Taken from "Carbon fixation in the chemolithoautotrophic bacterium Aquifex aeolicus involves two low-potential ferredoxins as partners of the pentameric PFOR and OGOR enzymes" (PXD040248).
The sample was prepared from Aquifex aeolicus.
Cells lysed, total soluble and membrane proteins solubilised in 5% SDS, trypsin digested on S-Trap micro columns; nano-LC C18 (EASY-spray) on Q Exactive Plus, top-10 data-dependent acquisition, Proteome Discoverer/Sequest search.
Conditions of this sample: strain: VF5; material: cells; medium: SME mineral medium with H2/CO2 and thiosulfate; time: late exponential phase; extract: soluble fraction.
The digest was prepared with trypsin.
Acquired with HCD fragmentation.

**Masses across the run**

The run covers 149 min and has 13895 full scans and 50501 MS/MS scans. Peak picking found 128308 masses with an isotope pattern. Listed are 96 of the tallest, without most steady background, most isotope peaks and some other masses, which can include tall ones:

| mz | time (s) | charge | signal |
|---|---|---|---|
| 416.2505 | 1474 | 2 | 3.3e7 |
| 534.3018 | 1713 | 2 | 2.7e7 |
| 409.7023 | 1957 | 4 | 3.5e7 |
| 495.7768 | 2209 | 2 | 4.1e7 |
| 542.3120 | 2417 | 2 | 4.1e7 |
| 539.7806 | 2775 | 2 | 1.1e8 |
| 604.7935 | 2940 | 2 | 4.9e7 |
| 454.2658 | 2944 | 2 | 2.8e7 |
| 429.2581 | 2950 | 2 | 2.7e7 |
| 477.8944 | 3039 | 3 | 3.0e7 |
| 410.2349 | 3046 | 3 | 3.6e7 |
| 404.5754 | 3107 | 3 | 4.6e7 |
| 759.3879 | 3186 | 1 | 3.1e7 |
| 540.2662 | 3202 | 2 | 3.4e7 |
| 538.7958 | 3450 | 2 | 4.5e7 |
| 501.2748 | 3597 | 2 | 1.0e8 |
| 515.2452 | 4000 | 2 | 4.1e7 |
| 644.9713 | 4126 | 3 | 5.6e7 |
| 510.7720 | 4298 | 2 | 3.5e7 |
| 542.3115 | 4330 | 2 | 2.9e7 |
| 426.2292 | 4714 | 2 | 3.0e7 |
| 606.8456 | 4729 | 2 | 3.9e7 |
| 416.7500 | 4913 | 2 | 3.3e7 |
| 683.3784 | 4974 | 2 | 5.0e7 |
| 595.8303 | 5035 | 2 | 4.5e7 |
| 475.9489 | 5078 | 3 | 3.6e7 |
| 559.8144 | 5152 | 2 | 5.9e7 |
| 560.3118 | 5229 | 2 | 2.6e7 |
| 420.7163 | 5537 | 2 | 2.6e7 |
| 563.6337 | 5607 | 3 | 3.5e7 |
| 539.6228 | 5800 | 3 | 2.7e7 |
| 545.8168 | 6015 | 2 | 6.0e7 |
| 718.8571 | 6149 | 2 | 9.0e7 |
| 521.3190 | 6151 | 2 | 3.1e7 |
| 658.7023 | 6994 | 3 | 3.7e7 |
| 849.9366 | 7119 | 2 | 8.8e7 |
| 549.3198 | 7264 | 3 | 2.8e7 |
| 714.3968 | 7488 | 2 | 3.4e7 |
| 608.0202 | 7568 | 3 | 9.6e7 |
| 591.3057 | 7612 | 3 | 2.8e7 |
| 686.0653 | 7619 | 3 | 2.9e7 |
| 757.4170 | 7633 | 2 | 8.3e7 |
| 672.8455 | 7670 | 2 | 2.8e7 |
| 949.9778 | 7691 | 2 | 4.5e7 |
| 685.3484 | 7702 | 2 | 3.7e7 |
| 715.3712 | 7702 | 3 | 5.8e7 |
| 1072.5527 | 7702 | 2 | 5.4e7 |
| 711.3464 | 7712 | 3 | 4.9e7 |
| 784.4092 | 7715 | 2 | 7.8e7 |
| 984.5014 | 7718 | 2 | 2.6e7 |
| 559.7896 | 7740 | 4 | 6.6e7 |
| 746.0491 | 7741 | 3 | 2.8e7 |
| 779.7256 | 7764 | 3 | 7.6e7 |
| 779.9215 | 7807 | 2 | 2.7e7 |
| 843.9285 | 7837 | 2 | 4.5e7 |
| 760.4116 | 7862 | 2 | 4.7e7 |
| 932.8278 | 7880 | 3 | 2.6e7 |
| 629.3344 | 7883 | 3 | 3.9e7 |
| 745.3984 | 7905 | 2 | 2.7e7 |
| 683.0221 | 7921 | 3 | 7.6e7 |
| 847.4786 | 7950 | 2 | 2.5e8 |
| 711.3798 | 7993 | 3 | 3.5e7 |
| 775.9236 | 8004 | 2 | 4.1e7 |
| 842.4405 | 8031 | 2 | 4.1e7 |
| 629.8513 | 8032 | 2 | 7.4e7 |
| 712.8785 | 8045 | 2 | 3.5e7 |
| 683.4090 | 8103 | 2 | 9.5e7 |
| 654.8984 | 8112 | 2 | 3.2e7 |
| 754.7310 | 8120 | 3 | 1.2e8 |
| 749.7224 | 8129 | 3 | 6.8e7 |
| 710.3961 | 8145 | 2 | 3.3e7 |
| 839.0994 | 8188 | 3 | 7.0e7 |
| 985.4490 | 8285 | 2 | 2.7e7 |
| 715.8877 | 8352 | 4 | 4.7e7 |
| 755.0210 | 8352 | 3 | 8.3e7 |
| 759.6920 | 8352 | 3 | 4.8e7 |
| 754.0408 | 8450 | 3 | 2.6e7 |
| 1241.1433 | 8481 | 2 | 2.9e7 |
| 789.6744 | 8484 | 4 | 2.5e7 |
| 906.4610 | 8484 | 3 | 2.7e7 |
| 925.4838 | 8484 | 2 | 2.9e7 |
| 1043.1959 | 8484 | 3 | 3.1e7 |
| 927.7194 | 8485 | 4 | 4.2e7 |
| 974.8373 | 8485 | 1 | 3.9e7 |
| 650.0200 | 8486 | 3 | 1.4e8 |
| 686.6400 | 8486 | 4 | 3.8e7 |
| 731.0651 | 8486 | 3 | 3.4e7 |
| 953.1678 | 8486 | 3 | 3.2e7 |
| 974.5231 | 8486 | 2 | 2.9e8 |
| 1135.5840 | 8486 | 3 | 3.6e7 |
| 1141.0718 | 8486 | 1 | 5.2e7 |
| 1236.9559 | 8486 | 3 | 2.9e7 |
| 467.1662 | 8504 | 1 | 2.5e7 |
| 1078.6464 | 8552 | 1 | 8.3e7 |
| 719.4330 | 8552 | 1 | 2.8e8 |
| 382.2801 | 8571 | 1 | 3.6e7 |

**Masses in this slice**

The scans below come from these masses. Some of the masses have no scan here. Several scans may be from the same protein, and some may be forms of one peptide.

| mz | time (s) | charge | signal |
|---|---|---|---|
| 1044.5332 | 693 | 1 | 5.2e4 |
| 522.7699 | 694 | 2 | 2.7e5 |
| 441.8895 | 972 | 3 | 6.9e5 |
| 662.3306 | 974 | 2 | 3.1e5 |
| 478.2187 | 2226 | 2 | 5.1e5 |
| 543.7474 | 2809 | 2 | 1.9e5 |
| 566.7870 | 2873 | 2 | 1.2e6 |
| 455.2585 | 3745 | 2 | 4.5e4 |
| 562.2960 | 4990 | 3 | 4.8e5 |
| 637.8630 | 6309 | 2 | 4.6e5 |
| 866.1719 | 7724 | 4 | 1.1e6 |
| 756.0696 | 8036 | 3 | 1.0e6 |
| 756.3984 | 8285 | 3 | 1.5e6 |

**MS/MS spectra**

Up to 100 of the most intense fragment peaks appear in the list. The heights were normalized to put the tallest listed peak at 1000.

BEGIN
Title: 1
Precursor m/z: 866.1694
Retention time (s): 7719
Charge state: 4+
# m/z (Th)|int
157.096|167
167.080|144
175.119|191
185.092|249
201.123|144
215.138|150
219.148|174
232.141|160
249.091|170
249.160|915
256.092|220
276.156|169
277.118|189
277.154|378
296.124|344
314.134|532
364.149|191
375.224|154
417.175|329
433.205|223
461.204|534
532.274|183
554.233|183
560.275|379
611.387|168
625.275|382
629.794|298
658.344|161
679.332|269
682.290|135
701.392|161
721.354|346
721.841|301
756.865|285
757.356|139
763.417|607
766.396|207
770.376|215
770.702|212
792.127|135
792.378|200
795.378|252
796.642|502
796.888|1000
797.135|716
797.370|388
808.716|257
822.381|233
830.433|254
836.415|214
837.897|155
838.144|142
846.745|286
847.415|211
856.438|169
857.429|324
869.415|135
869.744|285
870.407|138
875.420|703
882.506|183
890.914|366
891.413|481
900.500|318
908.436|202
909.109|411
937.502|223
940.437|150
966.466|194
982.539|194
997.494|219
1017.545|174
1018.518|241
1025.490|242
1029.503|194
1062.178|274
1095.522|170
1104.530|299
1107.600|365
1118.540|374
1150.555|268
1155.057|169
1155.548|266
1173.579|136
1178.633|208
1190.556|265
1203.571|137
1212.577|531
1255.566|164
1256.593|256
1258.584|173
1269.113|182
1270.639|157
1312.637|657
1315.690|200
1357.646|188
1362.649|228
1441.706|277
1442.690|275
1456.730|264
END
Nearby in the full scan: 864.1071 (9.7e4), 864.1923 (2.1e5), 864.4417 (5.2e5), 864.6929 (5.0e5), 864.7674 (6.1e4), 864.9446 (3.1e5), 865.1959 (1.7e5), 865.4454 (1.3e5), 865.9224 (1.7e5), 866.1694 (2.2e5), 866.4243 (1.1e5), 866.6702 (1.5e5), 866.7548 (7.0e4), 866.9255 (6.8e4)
Ranked matches: unidentified

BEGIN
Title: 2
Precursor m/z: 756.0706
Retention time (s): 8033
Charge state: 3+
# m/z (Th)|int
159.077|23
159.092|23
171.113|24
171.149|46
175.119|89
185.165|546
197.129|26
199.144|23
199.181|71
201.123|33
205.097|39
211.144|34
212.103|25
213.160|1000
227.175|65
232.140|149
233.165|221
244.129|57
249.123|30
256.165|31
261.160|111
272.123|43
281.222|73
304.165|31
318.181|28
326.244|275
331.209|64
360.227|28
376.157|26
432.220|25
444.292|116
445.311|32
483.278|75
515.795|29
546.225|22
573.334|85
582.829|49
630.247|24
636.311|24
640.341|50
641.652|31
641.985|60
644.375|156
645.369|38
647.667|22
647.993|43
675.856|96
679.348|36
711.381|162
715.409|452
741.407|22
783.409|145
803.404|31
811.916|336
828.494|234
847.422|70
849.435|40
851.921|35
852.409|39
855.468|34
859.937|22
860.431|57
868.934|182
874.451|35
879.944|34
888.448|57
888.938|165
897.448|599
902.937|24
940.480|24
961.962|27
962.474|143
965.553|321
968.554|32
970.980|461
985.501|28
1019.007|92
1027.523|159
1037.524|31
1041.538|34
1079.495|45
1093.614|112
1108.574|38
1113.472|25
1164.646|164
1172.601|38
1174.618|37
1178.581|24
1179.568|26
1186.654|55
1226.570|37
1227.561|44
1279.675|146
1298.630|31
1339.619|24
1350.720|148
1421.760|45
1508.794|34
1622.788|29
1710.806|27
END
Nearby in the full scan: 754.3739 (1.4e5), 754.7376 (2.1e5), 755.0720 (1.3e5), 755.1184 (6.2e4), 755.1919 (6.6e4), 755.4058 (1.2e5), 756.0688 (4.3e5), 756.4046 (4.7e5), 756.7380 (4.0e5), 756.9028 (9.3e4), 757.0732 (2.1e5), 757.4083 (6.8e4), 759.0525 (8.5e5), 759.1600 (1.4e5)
Ranked matches:
- VLLFGNGGSAADAQHIAAELVGR | 99%
From: Phosphoheptose isomerase (gmhA, O67054)
Annotated peaks: 175.119 = y1 +R, 232.140 = y2 +G, 331.209 = y3 +V, 444.292 = y4 +L, 573.334 = y5 +E, 715.409 = y7 +AA, 828.494 = y8 +I, 965.553 = y9 +H, 483.278 = y9²⁺, 1093.614 = y10 +Q, 1164.646 = y11 +A, 582.829 = y11²⁺, 1279.675 = y12 +D, 640.341 = y12²⁺, 1350.720 = y13 +A, 675.856 = y13²⁺, 1421.760 = y14 +A, 711.381 = y14²⁺, 1508.794 = y15 +S, 783.409 = y16²⁺ +G, 868.934 = y18²⁺ +NG, 897.448 = y19²⁺ +G, 970.980 = y20²⁺ +F, 1027.523 = y21²⁺ +L, 213.160 = b2 +VL, 326.244 = b3 +L, 644.375 = b6 +FGN, 811.916 = b17²⁺, 859.937 = y18-H2O²⁺, 860.431 = y18-NH3²⁺, 888.448 = y19-H2O²⁺, 888.938 = y19-NH3²⁺, 962.474 = y20-NH3²⁺, 1019.007 = y21-NH3²⁺, 803.404 = b17-NH3²⁺, 185.165 = a2, 159.077 = internal-SA, 199.181 = internal-LL-CO, 205.097 = internal-FG, 227.175 = internal-LL, 233.165 = internal-LF-CO, 256.165 = internal-IAA, 261.160 = internal-LF, 272.123 = internal-AAE, 318.181 = internal-LFG

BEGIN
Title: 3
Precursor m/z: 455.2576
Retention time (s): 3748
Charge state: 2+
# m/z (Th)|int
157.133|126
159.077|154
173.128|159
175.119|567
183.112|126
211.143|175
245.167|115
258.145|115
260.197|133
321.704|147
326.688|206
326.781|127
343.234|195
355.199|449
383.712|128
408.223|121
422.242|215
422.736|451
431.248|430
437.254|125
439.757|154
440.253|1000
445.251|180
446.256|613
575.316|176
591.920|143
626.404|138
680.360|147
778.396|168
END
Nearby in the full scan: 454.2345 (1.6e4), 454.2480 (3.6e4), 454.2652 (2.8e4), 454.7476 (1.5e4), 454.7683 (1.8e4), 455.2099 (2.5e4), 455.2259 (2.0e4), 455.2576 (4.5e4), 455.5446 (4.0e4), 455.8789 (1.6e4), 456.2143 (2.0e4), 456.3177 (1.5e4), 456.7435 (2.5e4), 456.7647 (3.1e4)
Ranked matches: no confident match

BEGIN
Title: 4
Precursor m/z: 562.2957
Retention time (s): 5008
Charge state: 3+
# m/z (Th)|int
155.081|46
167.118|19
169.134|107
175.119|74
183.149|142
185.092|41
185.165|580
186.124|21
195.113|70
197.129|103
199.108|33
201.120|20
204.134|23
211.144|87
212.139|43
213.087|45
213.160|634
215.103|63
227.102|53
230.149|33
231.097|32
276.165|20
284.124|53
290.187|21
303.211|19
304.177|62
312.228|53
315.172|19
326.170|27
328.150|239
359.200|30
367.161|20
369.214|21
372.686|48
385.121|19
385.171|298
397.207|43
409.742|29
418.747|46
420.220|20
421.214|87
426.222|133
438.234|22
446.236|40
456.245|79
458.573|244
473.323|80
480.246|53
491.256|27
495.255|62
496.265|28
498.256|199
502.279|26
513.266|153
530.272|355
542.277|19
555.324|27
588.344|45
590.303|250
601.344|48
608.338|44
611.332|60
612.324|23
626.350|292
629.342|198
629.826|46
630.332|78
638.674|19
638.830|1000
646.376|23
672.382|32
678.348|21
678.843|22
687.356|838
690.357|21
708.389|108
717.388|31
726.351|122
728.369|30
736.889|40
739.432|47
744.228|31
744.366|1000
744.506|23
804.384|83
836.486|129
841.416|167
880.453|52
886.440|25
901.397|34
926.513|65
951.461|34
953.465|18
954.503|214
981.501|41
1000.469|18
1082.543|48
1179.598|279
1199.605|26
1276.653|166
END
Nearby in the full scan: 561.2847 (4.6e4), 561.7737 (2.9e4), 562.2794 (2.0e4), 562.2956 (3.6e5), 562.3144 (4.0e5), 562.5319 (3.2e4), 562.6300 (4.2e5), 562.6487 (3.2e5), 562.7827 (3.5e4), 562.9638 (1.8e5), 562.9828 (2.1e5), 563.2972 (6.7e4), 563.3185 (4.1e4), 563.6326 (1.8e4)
Ranked matches: unassigned
Some peaks fit a peptide that may have been co-isolated: VIVPPPTTYEDAVKR [z=3] - 175.119 = y1, 213.160 = b2, 303.211 = y2, 312.228 = b3, 473.323 = y4, 588.344 = y5, 717.388 = y6, 880.453 = y7, 981.501 = y8, 1082.543 = y9, 1179.598 = y10, 1276.653 = y11

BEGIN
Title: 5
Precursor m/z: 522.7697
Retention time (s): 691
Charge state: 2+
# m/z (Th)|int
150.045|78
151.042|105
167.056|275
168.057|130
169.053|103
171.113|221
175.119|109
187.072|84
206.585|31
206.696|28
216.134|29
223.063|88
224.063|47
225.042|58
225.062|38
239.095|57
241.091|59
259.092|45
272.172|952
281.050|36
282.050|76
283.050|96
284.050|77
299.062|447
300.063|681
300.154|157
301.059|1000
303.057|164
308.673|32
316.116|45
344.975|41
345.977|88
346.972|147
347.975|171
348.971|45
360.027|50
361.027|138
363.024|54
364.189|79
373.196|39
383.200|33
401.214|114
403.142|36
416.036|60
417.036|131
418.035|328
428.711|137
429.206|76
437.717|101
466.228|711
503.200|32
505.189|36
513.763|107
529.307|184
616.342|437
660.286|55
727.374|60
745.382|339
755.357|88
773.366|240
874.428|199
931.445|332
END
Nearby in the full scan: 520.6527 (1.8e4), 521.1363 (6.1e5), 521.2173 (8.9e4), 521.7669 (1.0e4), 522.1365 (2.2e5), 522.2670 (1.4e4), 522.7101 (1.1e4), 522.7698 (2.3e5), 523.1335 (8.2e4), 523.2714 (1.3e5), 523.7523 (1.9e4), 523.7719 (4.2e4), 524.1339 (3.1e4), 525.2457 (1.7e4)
Ranked matches:
- LGEESKEPR | 99%
From: Uncharacterized protein aq_250 (aq_250, O66611)
Annotated peaks: 175.119 = y1 +R, 272.172 = y2 +P, 401.214 = y3 +E, 529.307 = y4 +K, 616.342 = y5 +S, 308.673 = y5²⁺, 745.382 = y6 +E, 373.196 = y6²⁺, 874.428 = y7 +E, 437.717 = y7²⁺, 931.445 = y8 +G, 466.228 = y8²⁺, 171.113 = b2 +LG, 300.154 = b3 +E, 773.366 = b7, 383.200 = y3-H2O, 727.374 = y6-H2O, 364.189 = y6-H2O²⁺, 428.711 = y7-H2O²⁺, 755.357 = b7-H2O, 513.763 = precursor-H2O²⁺, 187.072 = internal-GE, 216.134 = internal-SK, 259.092 = internal-EE, 316.116 = internal-GEE

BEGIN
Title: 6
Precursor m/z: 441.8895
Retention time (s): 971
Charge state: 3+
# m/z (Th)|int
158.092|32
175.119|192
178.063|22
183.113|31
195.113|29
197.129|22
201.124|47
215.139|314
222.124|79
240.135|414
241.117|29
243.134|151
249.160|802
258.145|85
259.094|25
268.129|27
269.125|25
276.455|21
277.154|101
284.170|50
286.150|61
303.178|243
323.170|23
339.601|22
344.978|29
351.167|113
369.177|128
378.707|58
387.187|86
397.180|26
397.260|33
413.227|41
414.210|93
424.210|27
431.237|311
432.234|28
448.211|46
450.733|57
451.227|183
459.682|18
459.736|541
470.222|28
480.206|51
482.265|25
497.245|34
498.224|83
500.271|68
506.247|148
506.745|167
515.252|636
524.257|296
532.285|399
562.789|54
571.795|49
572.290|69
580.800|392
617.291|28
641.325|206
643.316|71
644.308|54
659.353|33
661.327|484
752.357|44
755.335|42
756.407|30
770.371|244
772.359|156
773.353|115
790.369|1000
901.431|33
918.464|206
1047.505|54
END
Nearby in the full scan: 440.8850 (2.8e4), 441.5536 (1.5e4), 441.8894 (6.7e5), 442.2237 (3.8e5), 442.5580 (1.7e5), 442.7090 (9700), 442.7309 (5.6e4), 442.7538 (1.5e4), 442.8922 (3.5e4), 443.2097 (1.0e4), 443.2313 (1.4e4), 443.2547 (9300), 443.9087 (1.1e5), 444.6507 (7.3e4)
Ranked matches:
- YLEKEETQQR | 99%
From: Uncharacterized protein aq_250 (aq_250, O66611)
Annotated peaks: 175.119 = y1 +R, 303.178 = y2 +Q, 431.237 = y3 +Q, 532.285 = y4 +T, 661.327 = y5 +E, 790.369 = y6 +E, 918.464 = y7 +K, 459.736 = y7²⁺, 1047.505 = y8 +E, 524.257 = y8²⁺, 580.800 = y9²⁺ +L, 277.154 = b2 +YL, 158.092 = y1-NH3, 286.150 = y2-NH3, 413.227 = y3-H2O, 414.210 = y3-NH3, 515.252 = y4-NH3, 643.316 = y5-H2O, 772.359 = y6-H2O, 901.431 = y7-NH3, 450.733 = y7-H2O²⁺, 451.227 = y7-NH3²⁺, 571.795 = y9-H2O²⁺, 572.290 = y9-NH3²⁺, 249.160 = a2, 215.139 = internal-LE-CO, 240.135 = internal-EK-H2O, 243.134 = internal-LE, 258.145 = internal-EK, 259.094 = internal-EE, 369.177 = internal-EKE-H2O, 387.187 = internal-EKE, 500.271 = internal-LEKE

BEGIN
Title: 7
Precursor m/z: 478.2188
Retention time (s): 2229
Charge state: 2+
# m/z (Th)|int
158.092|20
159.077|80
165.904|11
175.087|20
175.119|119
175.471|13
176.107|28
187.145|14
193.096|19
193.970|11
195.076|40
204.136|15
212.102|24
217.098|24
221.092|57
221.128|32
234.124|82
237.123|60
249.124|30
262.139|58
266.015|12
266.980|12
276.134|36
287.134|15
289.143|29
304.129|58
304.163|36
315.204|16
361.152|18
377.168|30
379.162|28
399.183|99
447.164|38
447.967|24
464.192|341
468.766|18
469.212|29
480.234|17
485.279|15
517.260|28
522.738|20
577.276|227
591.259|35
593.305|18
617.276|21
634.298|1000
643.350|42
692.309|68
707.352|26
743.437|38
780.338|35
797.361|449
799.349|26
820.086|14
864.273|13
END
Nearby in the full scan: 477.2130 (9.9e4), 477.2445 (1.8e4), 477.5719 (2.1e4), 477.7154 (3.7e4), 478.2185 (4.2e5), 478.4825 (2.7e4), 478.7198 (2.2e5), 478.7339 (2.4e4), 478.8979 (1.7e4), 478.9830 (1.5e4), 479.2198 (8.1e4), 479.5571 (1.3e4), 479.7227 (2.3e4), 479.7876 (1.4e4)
Ranked matches:
- GTYGIC[Carbamidomethyl]ER | 99%
From: Uncharacterized protein aq_250 (aq_250, O66611)
Annotated peaks: 175.119 = y1 +R, 304.163 = y2 +E, 464.192 = y3 +C[Carbamidomethyl], 577.276 = y4 +I, 289.143 = y4²⁺, 634.298 = y5 +G, 797.361 = y6 +Y, 399.183 = y6²⁺, 159.077 = b2 +GT, 379.162 = b4 +YG, 158.092 = y1-NH3, 287.134 = y2-NH3, 447.164 = y3-NH3, 617.276 = y5-NH3, 780.338 = y6-NH3, 304.129 = b3-H2O, 361.152 = b4-H2O, 469.212 = precursor-H2O²⁺, 193.096 = internal-YG-CO, 221.092 = internal-YG

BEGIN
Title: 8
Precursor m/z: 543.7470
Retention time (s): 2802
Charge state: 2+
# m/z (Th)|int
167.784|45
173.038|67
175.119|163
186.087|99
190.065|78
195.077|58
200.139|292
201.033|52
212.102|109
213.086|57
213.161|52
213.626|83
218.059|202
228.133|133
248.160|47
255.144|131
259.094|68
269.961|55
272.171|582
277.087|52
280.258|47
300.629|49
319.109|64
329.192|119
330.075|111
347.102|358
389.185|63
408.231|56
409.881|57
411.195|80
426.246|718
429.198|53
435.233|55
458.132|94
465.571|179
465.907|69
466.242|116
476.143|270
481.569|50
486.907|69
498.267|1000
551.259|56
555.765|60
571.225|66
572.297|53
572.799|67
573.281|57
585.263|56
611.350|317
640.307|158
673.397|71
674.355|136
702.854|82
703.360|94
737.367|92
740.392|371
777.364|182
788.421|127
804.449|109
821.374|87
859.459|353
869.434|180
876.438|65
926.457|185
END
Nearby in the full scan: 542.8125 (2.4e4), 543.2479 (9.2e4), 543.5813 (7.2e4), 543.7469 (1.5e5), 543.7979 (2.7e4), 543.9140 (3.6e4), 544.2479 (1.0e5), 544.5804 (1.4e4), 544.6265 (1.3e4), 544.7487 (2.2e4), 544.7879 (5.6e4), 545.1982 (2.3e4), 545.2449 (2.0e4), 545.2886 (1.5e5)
Ranked matches:
- C[Carbamidomethyl]GEEIPEPR | 99%
From: Uncharacterized protein aq_250 (aq_250, O66611)
Annotated peaks: 175.119 = y1 +R, 272.171 = y2 +P, 498.267 = y4 +PE, 611.350 = y5 +I, 740.392 = y6 +E, 869.434 = y7 +E, 926.457 = y8 +G, 218.059 = b2 +C[Carbamidomethyl]G, 347.102 = b3 +E, 476.143 = b4 +E, 255.144 = y2-NH3, 458.132 = b4-H2O, 190.065 = a2, 319.109 = a3, 259.094 = internal-EE, 429.198 = internal-GEEI

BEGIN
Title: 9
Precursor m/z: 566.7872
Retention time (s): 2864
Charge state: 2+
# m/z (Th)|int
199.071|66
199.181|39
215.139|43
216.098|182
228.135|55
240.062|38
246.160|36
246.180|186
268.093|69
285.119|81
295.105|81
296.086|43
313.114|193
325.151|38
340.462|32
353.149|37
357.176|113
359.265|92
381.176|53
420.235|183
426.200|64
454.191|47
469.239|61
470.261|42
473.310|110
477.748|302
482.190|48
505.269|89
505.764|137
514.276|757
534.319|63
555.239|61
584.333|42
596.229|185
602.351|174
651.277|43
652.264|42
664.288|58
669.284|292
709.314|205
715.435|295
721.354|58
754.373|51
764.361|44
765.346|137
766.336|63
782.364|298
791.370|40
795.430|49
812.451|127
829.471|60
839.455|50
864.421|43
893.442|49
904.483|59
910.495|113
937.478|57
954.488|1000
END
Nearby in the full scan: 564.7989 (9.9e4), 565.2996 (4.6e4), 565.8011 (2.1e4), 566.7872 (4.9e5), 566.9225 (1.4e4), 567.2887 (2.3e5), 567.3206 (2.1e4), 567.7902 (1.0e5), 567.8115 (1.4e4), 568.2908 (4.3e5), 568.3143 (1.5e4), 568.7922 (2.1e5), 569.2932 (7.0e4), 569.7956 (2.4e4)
Ranked matches: unassigned

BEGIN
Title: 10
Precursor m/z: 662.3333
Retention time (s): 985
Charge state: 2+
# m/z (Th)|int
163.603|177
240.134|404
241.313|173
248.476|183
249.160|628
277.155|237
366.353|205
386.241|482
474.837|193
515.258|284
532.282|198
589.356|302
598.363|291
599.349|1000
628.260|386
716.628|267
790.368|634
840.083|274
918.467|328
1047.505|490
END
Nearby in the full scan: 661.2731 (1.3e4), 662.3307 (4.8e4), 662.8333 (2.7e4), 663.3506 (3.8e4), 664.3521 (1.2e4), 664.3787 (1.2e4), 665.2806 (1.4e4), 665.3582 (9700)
Same neutral mass as scan 6, at another charge and at about the same time. Recurring here: that scan's b2, y4, y6, y7 and y8.
Ranked matches:
- YLEKEETQQR | 90%
From: Uncharacterized protein aq_250 (aq_250, O66611)
Annotated peaks: 532.282 = y4, 790.368 = y6 +EE, 918.467 = y7 +K, 1047.505 = y8 +E, 277.155 = b2 +YL, 515.258 = y4-NH3, 249.160 = a2

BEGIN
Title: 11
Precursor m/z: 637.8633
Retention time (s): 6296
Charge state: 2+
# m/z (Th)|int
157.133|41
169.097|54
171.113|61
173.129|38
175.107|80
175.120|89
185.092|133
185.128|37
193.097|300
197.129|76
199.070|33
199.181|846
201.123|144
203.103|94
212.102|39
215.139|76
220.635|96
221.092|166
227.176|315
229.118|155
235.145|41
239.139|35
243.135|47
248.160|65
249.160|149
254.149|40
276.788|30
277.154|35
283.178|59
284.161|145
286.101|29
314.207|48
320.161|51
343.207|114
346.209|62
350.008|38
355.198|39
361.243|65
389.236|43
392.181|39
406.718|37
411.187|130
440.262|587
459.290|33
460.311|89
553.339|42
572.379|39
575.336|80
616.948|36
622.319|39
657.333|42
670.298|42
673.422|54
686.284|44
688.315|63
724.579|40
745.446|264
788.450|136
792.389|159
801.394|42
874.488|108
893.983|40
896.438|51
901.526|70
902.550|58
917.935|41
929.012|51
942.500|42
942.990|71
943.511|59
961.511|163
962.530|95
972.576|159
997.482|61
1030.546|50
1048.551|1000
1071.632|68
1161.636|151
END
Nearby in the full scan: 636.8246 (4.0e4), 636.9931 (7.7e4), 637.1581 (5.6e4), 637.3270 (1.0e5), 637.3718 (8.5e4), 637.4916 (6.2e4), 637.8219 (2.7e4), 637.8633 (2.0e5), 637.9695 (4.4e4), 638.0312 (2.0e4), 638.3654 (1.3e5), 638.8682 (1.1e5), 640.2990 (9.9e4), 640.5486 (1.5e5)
Ranked matches:
- ILSSEGLDVLTK | 99%
From: Uncharacterized protein aq_805 (aq_805, O66989)
Annotated peaks: 248.160 = y2 +TK, 361.243 = y3 +L, 460.311 = y4 +V, 575.336 = y5 +D, 745.446 = y7 +GL, 874.488 = y8 +E, 961.511 = y9 +S, 1048.551 = y10 +S, 1161.636 = y11 +L, 227.176 = b2 +IL, 314.207 = b3 +S, 943.511 = y9-H2O, 1030.546 = y10-H2O, 199.181 = a2

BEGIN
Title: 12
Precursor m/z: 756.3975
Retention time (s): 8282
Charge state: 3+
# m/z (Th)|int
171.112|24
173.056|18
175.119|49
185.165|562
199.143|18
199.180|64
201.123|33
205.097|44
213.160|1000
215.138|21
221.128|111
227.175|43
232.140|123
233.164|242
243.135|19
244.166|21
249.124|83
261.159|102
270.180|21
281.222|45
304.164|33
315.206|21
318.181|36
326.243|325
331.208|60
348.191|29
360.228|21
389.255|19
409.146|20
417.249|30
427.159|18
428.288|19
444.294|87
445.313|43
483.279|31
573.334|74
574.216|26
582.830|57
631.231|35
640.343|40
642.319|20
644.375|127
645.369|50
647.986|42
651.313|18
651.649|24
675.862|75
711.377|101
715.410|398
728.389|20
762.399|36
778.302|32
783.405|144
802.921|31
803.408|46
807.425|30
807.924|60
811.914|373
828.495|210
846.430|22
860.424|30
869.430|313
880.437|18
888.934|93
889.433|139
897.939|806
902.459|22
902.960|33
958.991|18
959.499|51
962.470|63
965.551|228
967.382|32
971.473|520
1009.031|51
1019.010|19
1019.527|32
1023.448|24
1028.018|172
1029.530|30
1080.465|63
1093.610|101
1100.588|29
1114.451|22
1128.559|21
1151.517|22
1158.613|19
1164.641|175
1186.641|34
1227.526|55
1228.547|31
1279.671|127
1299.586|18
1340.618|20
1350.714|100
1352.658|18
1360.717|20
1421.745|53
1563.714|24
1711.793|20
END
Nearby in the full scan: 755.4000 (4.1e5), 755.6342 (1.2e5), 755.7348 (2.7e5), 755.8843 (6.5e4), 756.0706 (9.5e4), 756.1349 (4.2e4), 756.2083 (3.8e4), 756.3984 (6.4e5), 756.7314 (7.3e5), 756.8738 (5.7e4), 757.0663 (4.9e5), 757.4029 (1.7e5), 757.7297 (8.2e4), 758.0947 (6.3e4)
Against scan 2, the neutral mass is about 0.98 Da heavier. The peaks in common include scan 2's y11²⁺, y12, y12²⁺, y13, y13²⁺, y14, y14²⁺ and y16²⁺. Shifted by that mass, divided by the ion's charge: scan 2's y18²⁺ to 869.430, y19²⁺ to 897.939, y20²⁺ to 971.473, y21²⁺ to 1028.018.
Ranked matches:
- VLLFGN[Deamidated]GGSAADAQHIAAELVGR | 99%
From: Phosphoheptose isomerase (gmhA, O67054)
Annotated peaks: 175.119 = y1 +R, 232.140 = y2 +G, 331.208 = y3 +V, 444.294 = y4 +L, 573.334 = y5 +E, 644.375 = y6 +A, 715.410 = y7 +A, 828.495 = y8 +I, 965.551 = y9 +H, 483.279 = y9²⁺, 1093.610 = y10 +Q, 1164.641 = y11 +A, 582.830 = y11²⁺, 1279.671 = y12 +D, 640.343 = y12²⁺, 1350.714 = y13 +A, 675.862 = y13²⁺, 1421.745 = y14 +A, 711.377 = y14²⁺, 783.405 = y16²⁺ +GS, 811.914 = y17²⁺ +G, 869.430 = y18²⁺ +N[Deamidated], 897.939 = y19²⁺ +G, 971.473 = y20²⁺ +F, 647.986 = y20³⁺, 1028.018 = y21²⁺ +L, 213.160 = b2 +VL, 326.243 = b3 +L, 846.430 = b9, 860.424 = y18-H2O²⁺, 888.934 = y19-H2O²⁺, 889.433 = y19-NH3²⁺, 962.470 = y20-H2O²⁺, 1019.010 = y21-H2O²⁺, 803.408 = b17-H2O²⁺, 185.165 = a2, 173.056 = internal-GN[Deamidated], 199.180 = internal-LL-CO, 205.097 = internal-FG, 215.138 = internal-EL-CO, 227.175 = internal-LL, 233.164 = internal-LF-CO, 243.135 = internal-EL, 261.159 = internal-LF, 270.180 = internal-LVG, 318.181 = internal-LFG

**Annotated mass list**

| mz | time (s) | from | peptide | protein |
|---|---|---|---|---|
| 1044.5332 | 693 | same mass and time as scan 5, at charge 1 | LGEESKEPR | aq_250 |
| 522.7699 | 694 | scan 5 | LGEESKEPR | aq_250 |
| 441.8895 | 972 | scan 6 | YLEKEETQQR | aq_250 |
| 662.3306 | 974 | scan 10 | YLEKEETQQR | aq_250 |
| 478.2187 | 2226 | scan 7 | GTYGIC[Carbamidomethyl]ER | aq_250 |
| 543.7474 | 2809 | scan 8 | C[Carbamidomethyl]GEEIPEPR | aq_250 |
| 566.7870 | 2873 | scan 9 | no label | - |
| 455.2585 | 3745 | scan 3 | no label | - |
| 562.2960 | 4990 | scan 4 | no label | - |
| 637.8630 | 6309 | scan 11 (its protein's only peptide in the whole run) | ILSSEGLDVLTK | aq_805 (rests on one peptide) |
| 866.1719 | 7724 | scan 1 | no label | - |
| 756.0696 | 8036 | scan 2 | VLLFGNGGSAADAQHIAAELVGR | gmhA |
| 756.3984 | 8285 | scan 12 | VLLFGN[Deamidated]GGSAADAQHIAAELVGR | gmhA |

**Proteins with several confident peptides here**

- Scans 5, 6, 7, 8 and 10: 4 peptides of Uncharacterized protein aq_250 (aq_250, O66611). These scans cover residues 24-42 and 81-97 of its 145 residues.